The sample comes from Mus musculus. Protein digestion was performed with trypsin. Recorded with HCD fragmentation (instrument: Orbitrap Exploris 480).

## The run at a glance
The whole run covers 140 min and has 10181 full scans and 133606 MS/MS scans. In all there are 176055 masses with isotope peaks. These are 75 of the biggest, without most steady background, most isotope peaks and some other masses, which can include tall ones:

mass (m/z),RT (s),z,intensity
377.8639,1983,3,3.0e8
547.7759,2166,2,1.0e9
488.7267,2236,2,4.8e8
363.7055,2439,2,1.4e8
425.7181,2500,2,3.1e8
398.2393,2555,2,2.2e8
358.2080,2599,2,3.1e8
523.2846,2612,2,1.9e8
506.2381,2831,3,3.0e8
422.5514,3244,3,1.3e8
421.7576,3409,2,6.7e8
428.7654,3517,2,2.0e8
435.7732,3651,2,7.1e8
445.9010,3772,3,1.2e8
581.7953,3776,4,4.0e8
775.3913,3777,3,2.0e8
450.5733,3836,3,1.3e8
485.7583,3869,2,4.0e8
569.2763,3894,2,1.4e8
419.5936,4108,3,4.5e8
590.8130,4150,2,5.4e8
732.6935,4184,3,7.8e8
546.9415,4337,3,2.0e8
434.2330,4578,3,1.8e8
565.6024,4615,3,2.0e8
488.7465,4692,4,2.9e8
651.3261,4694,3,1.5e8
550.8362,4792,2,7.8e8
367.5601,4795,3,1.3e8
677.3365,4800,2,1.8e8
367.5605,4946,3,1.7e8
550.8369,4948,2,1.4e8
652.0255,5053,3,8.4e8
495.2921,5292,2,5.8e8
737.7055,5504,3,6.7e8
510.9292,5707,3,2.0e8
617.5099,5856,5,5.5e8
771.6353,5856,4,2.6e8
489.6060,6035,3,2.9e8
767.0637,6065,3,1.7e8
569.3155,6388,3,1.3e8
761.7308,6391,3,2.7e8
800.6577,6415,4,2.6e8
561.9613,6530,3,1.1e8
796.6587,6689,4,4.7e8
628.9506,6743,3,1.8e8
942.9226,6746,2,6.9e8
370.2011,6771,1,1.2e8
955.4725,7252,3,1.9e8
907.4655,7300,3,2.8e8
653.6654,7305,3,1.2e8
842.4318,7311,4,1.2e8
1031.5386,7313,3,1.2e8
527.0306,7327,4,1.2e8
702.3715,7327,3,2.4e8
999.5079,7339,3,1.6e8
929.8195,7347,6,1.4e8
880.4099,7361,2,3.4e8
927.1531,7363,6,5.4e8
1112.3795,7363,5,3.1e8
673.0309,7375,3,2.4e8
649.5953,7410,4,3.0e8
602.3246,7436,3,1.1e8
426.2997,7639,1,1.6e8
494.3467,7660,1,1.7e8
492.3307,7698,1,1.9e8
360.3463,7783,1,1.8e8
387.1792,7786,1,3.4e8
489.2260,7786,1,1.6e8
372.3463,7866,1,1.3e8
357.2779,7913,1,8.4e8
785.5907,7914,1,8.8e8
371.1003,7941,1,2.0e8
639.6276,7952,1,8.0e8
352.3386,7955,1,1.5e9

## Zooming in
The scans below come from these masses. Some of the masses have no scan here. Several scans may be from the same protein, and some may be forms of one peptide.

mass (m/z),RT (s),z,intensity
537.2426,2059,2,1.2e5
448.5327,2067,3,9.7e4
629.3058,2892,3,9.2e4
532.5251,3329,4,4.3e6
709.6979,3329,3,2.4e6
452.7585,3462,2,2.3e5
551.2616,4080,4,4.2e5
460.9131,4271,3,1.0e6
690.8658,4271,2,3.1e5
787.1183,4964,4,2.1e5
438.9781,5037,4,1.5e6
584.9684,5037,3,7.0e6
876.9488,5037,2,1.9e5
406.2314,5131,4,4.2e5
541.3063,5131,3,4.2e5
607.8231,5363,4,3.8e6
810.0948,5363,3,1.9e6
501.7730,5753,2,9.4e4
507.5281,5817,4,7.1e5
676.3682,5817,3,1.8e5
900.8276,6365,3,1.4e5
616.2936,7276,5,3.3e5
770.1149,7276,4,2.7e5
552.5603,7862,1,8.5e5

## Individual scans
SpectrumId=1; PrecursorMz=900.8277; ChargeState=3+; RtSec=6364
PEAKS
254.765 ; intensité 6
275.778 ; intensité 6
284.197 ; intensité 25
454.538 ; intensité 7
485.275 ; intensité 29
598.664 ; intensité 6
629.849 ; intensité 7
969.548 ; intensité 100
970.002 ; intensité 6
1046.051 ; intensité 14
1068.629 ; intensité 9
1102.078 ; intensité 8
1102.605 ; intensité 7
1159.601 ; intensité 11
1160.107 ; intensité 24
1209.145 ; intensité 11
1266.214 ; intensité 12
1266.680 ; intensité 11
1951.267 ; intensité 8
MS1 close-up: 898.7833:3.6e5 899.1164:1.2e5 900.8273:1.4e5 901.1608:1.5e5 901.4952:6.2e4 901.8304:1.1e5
Peak annotations: 969.548 = y9 | 485.275 = y9 2+ | 1068.629 = y10 | 1102.078 = y21 2+ | 1159.601 = y22 2+ | 1209.145 = y23 2+ | 284.197 = b3 | 970.002 = b20-H2O 2+ | 1160.107 = y22 2+ isotope
Hits:
#1 AVLVDLNGTLHIEDAAVPGAQEALKR	about even

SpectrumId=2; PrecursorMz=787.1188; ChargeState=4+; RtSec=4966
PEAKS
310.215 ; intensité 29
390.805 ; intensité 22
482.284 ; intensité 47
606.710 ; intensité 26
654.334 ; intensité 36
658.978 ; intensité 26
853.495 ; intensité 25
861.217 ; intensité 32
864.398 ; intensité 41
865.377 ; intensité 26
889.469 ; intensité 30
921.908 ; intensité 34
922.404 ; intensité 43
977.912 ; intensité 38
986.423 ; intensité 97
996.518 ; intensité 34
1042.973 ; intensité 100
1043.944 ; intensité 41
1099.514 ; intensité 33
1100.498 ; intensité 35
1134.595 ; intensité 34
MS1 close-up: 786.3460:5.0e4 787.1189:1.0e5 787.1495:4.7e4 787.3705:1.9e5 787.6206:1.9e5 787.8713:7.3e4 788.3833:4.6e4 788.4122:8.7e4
Peak annotations: 482.284 = y4 | 654.334 = y6 | 864.398 = y17 2+ | 921.908 = y18 2+ | 986.423 = y19 2+ | 1042.973 = y20 2+ | 1099.514 = y21 2+ | 977.912 = y19-NH3 2+ | 310.215 = b3-H2O | 922.404 = y18 2+ isotope
Hits:
#1 LTLTSDESTLIEDGNGRSDGSLDDGDGIHR	about even

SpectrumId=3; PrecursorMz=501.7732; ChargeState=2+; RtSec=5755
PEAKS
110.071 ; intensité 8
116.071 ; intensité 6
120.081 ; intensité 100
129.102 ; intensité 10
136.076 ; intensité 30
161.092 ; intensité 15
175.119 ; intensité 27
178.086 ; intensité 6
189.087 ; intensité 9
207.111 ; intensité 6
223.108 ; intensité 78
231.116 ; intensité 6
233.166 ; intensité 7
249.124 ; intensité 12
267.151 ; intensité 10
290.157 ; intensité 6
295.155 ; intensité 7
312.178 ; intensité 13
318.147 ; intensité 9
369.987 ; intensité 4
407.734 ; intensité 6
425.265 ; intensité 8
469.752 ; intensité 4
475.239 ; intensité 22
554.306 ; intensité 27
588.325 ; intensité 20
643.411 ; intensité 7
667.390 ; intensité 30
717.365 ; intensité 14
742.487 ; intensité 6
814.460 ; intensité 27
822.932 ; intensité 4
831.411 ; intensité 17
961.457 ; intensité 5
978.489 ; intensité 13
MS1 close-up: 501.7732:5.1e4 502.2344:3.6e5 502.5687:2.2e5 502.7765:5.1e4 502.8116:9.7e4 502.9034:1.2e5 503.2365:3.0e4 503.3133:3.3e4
Peak annotations: 175.119 = y1 | 312.178 = y2 | 425.265 = y3 | 554.306 = y4 | 667.390 = y5 | 814.460 = y6 | 407.734 = y6 2+ | 189.087 = b2 | 295.155 = y2-NH3 | 318.147 = b3-H2O | 161.092 = a2 | 110.071 = immonium H | 120.081 = immonium F
Hits:
#1 TSFLELHR	almost certain

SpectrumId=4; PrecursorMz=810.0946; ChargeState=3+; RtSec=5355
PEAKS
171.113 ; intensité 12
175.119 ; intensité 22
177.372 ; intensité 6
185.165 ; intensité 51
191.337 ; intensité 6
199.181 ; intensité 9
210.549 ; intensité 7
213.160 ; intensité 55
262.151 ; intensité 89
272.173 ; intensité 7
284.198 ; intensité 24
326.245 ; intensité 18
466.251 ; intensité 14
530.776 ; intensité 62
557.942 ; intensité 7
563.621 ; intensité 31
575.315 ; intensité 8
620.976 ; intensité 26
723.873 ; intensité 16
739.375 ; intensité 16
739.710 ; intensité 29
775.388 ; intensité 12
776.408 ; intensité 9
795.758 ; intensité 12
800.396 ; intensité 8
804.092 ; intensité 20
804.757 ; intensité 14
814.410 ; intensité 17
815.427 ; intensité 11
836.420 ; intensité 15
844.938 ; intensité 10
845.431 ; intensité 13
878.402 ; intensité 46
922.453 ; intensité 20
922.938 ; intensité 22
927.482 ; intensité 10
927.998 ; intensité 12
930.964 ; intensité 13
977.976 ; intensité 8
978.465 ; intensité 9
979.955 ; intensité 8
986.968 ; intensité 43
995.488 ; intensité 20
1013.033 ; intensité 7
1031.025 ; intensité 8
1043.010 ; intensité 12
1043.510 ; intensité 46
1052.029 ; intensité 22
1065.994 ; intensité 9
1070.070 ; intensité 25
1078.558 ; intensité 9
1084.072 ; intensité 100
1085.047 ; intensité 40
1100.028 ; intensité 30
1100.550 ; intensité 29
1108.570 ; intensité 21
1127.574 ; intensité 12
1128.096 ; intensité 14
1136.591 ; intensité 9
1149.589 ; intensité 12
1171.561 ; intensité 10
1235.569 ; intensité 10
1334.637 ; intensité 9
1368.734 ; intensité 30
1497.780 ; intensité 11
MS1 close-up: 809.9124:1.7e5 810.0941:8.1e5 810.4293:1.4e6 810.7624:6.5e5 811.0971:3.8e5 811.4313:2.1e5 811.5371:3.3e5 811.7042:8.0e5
Peak annotations: 175.119 = y1 | 262.151 = y2 | 575.315 = y5 | 775.388 = y7 | 466.251 = y8 2+ | 530.776 = y9 2+ | 723.873 = y12 2+ | 844.938 = y14 2+ | 930.964 = y16 2+ | 995.488 = y17 2+ | 1052.029 = y18 2+ | 1108.570 = y19 2+ | 739.375 = y19 3+ | 213.160 = b2 | 326.245 = b3 | 1368.734 = b12 | 1497.780 = b13 | 927.482 = b16 2+ | 1084.072 = b19 2+ | 1127.574 = b20 2+ | 1043.510 = y9-NH3 | 1171.561 = y10-H2O | 836.420 = y14-NH3 2+ | 922.453 = y16-NH3 2+ | 986.968 = y17-NH3 2+ | 1043.010 = y18-H2O 2+ | 1100.028 = y19-NH3 2+ | 1149.589 = y20-NH3 2+ | 185.165 = a2 | 804.092 = precursor-H2O 3+ | 739.710 = y19 3+ isotope
Hits:
#1 LVIIEGDLERTEERAELAESR	almost certain

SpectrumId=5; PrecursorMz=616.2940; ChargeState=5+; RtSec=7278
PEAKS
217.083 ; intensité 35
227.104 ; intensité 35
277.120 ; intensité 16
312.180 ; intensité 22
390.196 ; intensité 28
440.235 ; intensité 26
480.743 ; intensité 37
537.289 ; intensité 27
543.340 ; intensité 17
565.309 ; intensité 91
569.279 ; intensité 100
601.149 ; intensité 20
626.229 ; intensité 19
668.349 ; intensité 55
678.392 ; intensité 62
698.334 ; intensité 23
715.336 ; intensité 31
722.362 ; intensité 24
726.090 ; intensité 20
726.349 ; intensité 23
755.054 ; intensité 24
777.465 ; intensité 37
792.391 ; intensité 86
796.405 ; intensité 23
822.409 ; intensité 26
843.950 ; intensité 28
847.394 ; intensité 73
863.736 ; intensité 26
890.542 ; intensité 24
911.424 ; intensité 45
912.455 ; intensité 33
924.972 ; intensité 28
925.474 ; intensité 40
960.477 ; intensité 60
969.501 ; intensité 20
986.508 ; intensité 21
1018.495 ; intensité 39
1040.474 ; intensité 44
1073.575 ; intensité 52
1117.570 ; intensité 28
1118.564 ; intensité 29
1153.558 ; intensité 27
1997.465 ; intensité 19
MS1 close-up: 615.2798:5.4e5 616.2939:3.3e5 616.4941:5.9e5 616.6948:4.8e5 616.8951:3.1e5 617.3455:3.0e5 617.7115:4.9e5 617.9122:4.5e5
Peak annotations: 312.180 = y2 | 440.235 = y3 | 569.279 = y4 | 668.349 = y5 | 796.405 = y6 | 911.424 = y7 | 1040.474 = y8 | 1153.558 = y9 | 715.336 = y11 2+ | 822.409 = y13 2+ | 390.196 = y6-NH3 2+
Hits:
#1 ASESDAEIKDMKETIFELEDQVEQHR	highly likely

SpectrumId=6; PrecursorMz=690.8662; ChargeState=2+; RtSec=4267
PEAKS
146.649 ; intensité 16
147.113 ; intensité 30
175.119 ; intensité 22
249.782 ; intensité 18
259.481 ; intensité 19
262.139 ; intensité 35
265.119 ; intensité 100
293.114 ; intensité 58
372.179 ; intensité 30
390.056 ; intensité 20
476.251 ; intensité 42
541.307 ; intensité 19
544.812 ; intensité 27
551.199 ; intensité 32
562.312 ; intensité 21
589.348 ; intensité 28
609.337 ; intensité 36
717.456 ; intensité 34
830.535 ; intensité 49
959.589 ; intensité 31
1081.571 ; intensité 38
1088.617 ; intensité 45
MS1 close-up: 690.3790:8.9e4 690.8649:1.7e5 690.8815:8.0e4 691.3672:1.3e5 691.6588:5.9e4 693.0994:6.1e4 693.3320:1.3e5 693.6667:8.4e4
Peak annotations: 147.113 = y1 | 262.139 = y2 | 589.348 = y5 | 717.456 = y6 | 830.535 = y7 | 959.589 = y8 | 1088.617 = y9 | 544.812 = y9 2+ | 609.337 = y10 2+ | 293.114 = b2 | 551.199 = b4 | 265.119 = a2 | 372.179 = EEI internal
Hits:
#1 YEEEIKILTDK	almost certain

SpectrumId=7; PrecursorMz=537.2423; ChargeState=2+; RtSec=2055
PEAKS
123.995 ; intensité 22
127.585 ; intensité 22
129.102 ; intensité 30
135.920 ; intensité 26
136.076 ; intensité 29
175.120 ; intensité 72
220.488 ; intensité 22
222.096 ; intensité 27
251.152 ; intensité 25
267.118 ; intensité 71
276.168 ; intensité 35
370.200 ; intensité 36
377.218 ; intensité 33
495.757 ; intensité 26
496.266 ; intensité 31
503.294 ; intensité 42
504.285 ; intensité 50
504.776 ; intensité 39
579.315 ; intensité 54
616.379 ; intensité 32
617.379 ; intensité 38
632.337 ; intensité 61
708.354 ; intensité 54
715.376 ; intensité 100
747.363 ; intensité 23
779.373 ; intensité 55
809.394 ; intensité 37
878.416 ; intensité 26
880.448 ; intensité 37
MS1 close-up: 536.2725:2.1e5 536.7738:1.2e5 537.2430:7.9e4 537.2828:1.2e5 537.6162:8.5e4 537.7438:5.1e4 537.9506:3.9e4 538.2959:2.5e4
Peak annotations: 175.120 = y1 | 276.168 = y2 | 504.285 = y4 | 632.337 = y5 | 779.373 = y6 | 715.376 = y6-CH4SO | 267.118 = a2 | 136.076 = immonium Y
Hits:
#1 MYM[Oxidation]QVETR	almost certain

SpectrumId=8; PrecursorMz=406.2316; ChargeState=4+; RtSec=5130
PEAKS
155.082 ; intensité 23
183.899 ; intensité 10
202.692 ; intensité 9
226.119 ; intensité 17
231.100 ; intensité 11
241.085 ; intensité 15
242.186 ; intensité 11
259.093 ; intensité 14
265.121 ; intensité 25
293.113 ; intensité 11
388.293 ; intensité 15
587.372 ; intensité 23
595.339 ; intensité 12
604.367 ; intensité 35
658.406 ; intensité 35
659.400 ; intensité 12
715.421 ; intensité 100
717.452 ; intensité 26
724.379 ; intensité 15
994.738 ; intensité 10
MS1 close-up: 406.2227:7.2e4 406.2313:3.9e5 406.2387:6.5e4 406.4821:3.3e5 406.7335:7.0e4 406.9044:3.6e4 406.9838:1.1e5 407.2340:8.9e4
Peak annotations: 388.293 = y3 | 604.367 = y5 | 717.452 = y6 | 293.113 = b2 | 242.186 = y2-H2O | 265.121 = a2
Hits:
#1 YEEEIKILTDKLK	highly likely

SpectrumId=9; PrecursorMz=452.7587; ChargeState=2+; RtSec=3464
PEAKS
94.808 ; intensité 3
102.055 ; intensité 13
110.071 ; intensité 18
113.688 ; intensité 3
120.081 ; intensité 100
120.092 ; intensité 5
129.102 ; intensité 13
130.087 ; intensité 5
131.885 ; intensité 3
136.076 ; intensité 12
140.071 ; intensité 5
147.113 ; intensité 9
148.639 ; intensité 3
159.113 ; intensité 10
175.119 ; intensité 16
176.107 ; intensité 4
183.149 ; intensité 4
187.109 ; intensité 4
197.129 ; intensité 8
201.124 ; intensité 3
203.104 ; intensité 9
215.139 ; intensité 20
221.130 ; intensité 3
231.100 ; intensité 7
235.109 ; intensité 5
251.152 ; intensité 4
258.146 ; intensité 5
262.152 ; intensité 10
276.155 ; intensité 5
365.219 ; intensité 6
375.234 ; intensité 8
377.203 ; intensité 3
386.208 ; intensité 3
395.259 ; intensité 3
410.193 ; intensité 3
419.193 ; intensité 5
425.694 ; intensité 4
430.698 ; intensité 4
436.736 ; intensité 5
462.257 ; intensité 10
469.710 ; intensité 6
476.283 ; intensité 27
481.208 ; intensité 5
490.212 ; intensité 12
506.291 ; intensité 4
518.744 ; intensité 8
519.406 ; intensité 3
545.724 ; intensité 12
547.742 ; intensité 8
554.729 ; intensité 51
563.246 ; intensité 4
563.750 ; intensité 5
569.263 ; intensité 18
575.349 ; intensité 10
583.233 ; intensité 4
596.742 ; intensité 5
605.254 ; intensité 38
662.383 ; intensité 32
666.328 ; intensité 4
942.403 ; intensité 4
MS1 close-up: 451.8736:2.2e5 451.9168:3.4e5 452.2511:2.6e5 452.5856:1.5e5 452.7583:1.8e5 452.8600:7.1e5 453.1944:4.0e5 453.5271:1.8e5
Peak annotations: 175.119 = y1 | 262.152 = y2 | 375.234 = y3 | 476.283 = y4 | 575.349 = y5 | 662.383 = y6 | 102.055 = a1 | 215.139 = a2
Hits:
#1 ELSVTISR	almost certain

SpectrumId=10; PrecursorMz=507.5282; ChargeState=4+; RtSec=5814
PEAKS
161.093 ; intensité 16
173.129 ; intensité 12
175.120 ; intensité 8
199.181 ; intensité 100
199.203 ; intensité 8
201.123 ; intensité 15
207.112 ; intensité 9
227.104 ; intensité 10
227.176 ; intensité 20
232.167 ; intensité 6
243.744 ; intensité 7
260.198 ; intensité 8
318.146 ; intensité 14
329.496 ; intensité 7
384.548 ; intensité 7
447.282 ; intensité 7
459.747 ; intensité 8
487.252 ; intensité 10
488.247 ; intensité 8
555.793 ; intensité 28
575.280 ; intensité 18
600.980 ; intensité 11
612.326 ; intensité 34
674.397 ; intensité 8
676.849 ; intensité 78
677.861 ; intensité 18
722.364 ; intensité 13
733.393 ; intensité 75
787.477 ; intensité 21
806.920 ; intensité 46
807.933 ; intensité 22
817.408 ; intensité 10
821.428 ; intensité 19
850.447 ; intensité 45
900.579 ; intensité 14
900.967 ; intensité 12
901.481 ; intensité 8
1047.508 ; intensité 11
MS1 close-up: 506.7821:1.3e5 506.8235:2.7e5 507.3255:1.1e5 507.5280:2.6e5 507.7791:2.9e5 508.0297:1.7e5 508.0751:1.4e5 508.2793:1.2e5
Peak annotations: 175.120 = y1 | 488.247 = y4 | 575.280 = y5 | 817.408 = y7 | 487.252 = y8 2+ | 555.793 = y9 2+ | 612.326 = y10 2+ | 676.849 = y11 2+ | 733.393 = y12 2+ | 806.920 = y13 2+ | 850.447 = y14 2+ | 900.967 = y15 2+ | 600.980 = y15 3+ | 227.176 = b2 | 199.181 = a2
Hits:
#1 LITSFLELHRLESPSER	almost certain

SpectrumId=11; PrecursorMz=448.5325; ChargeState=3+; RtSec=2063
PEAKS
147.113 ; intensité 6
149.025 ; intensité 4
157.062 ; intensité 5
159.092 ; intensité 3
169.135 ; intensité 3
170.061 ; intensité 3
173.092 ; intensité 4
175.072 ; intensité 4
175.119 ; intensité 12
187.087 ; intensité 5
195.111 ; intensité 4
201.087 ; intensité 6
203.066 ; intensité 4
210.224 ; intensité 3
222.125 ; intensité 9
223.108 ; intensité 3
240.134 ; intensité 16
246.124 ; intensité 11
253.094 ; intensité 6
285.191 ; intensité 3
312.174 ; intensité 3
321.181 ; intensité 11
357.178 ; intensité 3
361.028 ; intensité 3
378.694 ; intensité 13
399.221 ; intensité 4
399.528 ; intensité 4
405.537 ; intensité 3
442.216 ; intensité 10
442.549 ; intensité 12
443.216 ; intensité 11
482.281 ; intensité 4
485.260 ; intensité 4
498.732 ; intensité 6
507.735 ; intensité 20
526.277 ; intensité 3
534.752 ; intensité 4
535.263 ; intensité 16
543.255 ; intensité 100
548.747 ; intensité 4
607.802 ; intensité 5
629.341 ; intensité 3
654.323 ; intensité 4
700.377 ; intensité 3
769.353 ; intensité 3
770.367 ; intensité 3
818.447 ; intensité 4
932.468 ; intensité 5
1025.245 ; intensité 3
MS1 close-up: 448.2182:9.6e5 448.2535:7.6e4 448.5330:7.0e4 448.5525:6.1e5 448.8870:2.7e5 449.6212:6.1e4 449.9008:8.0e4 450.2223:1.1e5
Peak annotations: 175.119 = y1 | 312.174 = y2 | 482.281 = y4 | 654.323 = y6 | 769.353 = y7 | 203.066 = b2 | 175.072 = a2
Hits:
#1 SDGSLDDGDGIHR	highly likely

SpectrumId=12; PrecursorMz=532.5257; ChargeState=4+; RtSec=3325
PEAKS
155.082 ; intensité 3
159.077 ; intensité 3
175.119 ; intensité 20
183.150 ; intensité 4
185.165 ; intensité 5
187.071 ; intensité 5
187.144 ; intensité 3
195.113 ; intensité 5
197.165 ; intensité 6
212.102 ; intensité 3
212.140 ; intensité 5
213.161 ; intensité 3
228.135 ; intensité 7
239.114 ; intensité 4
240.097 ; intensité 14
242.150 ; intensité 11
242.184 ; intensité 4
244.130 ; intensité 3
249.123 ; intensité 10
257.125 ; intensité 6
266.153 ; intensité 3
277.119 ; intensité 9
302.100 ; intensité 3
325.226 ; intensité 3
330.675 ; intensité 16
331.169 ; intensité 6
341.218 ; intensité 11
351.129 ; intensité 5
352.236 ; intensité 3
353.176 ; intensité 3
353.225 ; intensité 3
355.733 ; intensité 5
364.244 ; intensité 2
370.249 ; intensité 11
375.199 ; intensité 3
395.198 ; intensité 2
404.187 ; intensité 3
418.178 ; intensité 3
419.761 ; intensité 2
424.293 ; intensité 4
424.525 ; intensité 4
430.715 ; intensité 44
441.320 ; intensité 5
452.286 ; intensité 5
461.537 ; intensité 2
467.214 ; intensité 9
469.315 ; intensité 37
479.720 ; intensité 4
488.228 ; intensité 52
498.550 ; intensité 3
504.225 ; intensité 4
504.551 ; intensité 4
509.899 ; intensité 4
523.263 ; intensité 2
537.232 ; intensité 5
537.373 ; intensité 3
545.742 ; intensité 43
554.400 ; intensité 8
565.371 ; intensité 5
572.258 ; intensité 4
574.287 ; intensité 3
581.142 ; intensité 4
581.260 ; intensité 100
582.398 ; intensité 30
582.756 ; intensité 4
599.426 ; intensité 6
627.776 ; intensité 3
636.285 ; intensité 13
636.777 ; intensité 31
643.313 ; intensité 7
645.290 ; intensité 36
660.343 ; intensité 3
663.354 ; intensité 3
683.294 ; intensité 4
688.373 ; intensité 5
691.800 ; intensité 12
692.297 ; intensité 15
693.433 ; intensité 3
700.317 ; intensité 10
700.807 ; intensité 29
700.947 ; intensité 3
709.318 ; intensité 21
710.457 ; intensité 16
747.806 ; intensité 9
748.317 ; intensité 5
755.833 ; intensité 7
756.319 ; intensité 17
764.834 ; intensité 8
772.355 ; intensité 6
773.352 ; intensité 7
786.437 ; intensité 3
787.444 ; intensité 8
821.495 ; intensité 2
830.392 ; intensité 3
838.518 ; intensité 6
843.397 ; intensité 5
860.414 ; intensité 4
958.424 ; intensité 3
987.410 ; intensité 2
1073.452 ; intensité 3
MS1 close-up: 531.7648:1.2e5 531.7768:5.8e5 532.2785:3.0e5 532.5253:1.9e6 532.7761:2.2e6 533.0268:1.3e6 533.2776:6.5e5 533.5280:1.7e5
Peak annotations: 175.119 = y1 | 375.199 = y3 | 266.153 = y4 2+ | 660.343 = y5 | 330.675 = y5 2+ | 395.198 = y6 2+ | 860.414 = y7 | 430.715 = y7 2+ | 488.228 = y8 2+ | 545.742 = y9 2+ | 581.260 = y10 2+ | 645.290 = y11 2+ | 709.318 = y12 2+ | 773.352 = y13 2+ | 242.184 = b2 | 370.249 = b3 | 469.315 = b4 | 582.398 = b5 | 710.457 = b6 | 355.733 = b6 2+ | 838.518 = b7 | 419.761 = b7 2+ | 643.313 = y5-NH3 | 772.355 = y6-NH3 | 843.397 = y7-NH3 | 958.424 = y8-NH3 | 479.720 = y8-NH3 2+ | 1073.452 = y9-NH3 | 537.232 = y9-NH3 2+ | 572.258 = y10-H2O 2+ | 636.285 = y11-H2O 2+ | 636.777 = y11-NH3 2+ | 700.317 = y12-H2O 2+ | 700.807 = y12-NH3 2+ | 764.834 = y13-NH3 2+ | 352.236 = b3-H2O | 452.286 = b4-NH3 | 565.371 = b5-NH3 | 693.433 = b6-NH3 | 821.495 = b7-NH3 | 441.320 = a4 | 554.400 = a5 | 159.077 = AD-CO internal | 185.165 = VL-CO internal | 187.071 = AD internal | 213.161 = VL internal | 228.135 = QV internal | 242.150 = IQ internal | 257.125 = QQ internal | 302.100 = ADD internal | 341.218 = IQV internal
Hits:
#1 KIQVLQQQADDAEERAER	almost certain

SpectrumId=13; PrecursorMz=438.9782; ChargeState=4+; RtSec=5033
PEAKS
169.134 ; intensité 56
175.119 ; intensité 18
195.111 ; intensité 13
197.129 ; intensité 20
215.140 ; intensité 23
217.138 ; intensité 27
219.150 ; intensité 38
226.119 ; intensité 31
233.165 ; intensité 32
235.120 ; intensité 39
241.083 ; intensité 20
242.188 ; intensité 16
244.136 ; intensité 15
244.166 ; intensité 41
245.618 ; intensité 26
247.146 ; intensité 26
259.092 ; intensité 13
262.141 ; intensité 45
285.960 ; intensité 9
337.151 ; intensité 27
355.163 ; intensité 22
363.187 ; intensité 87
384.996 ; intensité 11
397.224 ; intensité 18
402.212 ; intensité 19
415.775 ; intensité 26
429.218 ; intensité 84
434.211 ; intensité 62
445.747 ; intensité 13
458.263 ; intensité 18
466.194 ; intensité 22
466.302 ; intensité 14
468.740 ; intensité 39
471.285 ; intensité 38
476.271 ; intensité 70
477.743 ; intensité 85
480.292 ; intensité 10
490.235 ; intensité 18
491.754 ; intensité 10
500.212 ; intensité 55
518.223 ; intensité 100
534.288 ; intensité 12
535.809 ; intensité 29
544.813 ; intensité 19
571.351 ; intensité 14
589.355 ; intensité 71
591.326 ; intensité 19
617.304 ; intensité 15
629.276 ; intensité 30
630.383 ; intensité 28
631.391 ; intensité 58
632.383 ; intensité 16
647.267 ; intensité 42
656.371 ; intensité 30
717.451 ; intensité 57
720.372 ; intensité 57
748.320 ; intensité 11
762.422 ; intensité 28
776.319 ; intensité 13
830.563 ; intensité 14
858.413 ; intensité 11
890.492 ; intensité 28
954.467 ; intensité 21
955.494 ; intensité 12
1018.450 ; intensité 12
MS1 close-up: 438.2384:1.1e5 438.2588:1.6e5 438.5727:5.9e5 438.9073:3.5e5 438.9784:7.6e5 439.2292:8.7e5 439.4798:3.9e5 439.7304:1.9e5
Against scan 6, this peptide measures about 372.17 Da heavier. Shared peaks include that scan's y2, y5, y6 and y9 2+.
Peak annotations: 262.141 = y2 | 363.187 = y3 | 476.271 = y4 | 589.355 = y5 | 717.451 = y6 | 415.775 = y7 2+ | 480.292 = y8 2+ | 544.813 = y9 2+ | 458.263 = y4-H2O | 471.285 = y8-H2O 2+ | 535.809 = y9-H2O 2+ | 355.163 = b3-H2O | 518.223 = b4-H2O | 647.267 = b5-H2O
Hits:
#1 EDKYEEEIKILTDK	almost certain

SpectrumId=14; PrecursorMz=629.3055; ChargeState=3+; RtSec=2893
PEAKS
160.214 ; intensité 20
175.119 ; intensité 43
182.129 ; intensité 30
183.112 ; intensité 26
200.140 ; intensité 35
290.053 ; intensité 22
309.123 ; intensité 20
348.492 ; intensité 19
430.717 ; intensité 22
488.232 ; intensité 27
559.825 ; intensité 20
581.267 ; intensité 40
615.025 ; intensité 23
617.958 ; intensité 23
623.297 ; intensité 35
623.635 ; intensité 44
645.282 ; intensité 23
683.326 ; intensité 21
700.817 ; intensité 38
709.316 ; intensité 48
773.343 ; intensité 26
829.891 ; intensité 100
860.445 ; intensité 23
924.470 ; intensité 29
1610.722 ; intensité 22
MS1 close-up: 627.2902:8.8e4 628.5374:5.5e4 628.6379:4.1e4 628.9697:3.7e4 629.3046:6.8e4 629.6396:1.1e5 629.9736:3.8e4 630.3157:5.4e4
Against scan 12, the neutral mass is about 241.18 Da lighter. The peaks in common include scan 12's y1, y7 2+, y8 2+, y10 2+, y11 2+, y12 2+ and y13 2+.
Peak annotations: 175.119 = y1 | 430.717 = y7 2+ | 488.232 = y8 2+ | 581.267 = y10 2+ | 645.282 = y11 2+ | 709.316 = y12 2+ | 773.343 = y13 2+ | 829.891 = y14 2+ | 700.817 = y12-NH3 2+ | 200.140 = a2 | 623.297 = precursor-H2O 3+ | 623.635 = precursor-NH3 3+
Hits:
#1 QVLQQQADDAEERAER	almost certain

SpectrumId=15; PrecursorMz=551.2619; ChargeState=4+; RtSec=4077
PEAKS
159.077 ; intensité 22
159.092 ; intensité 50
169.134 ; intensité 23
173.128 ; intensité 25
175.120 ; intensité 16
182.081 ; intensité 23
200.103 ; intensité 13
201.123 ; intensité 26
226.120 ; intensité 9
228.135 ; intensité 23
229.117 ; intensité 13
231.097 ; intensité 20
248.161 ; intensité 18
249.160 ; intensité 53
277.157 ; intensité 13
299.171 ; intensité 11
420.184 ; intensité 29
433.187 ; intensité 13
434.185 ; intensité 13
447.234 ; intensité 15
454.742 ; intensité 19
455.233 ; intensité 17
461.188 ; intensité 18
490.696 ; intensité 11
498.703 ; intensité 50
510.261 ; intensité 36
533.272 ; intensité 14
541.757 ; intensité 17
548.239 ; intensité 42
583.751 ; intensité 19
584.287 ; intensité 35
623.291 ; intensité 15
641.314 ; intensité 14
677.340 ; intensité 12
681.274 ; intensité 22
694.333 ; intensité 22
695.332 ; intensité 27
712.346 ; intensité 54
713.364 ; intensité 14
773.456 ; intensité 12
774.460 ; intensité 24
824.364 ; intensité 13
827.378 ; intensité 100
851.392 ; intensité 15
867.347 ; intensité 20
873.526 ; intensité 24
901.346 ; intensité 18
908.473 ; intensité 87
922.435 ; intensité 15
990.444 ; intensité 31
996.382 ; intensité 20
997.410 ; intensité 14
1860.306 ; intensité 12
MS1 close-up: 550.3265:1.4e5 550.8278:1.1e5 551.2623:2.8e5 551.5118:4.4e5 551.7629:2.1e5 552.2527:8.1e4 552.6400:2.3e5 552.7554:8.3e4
Peak annotations: 447.234 = y3 | 584.287 = y4 | 712.346 = y5 | 908.473 = y7 | 454.742 = y7 2+ | 461.188 = b4 | 231.097 = b4 2+ | 681.274 = b6 | 867.347 = b7 | 434.185 = b7 2+ | 996.382 = b8 | 498.703 = b8 2+ | 548.239 = b9 2+ | 583.751 = b10 2+ | 695.332 = y5-NH3 | 510.261 = y8-NH3 2+ | 159.077 = a2 | 200.103 = AQ internal | 201.123 = EV-CO internal | 226.120 = QP internal | 228.135 = VQ internal | 229.117 = EV internal | 299.171 = VAQ internal | 159.092 = immonium W
Hits:
#1 DAHHYGWEVAQPVQHNWK	almost certain

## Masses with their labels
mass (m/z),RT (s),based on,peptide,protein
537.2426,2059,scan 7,MYM[Oxidation]QVETR,Cybc1
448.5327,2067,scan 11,SDGSLDDGDGIHR,Serinc1
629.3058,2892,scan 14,QVLQQQADDAEERAER,Tpm3 (or a close relative)
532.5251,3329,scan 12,KIQVLQQQADDAEERAER,Tpm3 (or a close relative)
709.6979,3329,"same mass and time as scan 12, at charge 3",KIQVLQQQADDAEERAER,Tpm3 (or a close relative)
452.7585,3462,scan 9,ELSVTISR,Specc1
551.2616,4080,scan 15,DAHHYGWEVAQPVQHNWK,Txnrd2
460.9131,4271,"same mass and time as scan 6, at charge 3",YEEEIKILTDK,Tpm3 (or a close relative)
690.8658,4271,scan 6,YEEEIKILTDK,Tpm3 (or a close relative)
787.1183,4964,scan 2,LTLTSDESTLIEDGNGRSDGSLDDGDGIHR (uncertain),"Serinc1, if the peptide is right"
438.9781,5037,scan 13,EDKYEEEIKILTDK,Tpm3 (or a close relative)
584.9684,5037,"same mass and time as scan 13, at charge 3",EDKYEEEIKILTDK,Tpm3 (or a close relative)
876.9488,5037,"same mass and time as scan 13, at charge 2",EDKYEEEIKILTDK,Tpm3 (or a close relative)
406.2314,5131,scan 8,YEEEIKILTDKLK,Tpm3 (or a close relative)
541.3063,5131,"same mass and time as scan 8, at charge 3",YEEEIKILTDKLK,Tpm3 (or a close relative)
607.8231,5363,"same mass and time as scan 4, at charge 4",LVIIEGDLERTEERAELAESR,Tpm3 (or a close relative)
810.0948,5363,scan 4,LVIIEGDLERTEERAELAESR,Tpm3 (or a close relative)
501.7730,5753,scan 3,TSFLELHR,Cybc1
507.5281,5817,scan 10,LITSFLELHRLESPSER,Cybc1
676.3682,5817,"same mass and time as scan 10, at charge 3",LITSFLELHRLESPSER,Cybc1
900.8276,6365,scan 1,AVLVDLNGTLHIEDAAVPGAQEALKR (uncertain),"Hdhd2, if the peptide is right"
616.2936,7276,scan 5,ASESDAEIKDMKETIFELEDQVEQHR,Specc1
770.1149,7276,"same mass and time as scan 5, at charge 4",ASESDAEIKDMKETIFELEDQVEQHR,Specc1
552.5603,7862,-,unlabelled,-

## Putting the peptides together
- Scans 3, 7 and 10: 3 peptides of Cytochrome b-245 chaperone 1 (Cybc1, Q3TYS2). These scans cover residues 1-8 and 156-172 of its 187 residues.
- Scans 4, 6, 8, 12, 13 and 14: 6 peptides of Isoform 2 of Tropomyosin alpha-3 chain (Tpm3, P21107-2). These scans cover residues 13-30, 133-153 and 182-197 of its 248 residues. Each could also come from a close relative.
- Scans 5 and 9: 2 peptides of Cytospin-B (Specc1, Q5SXY1). These scans cover residues 109-116 and 651-676 of its 1067 residues.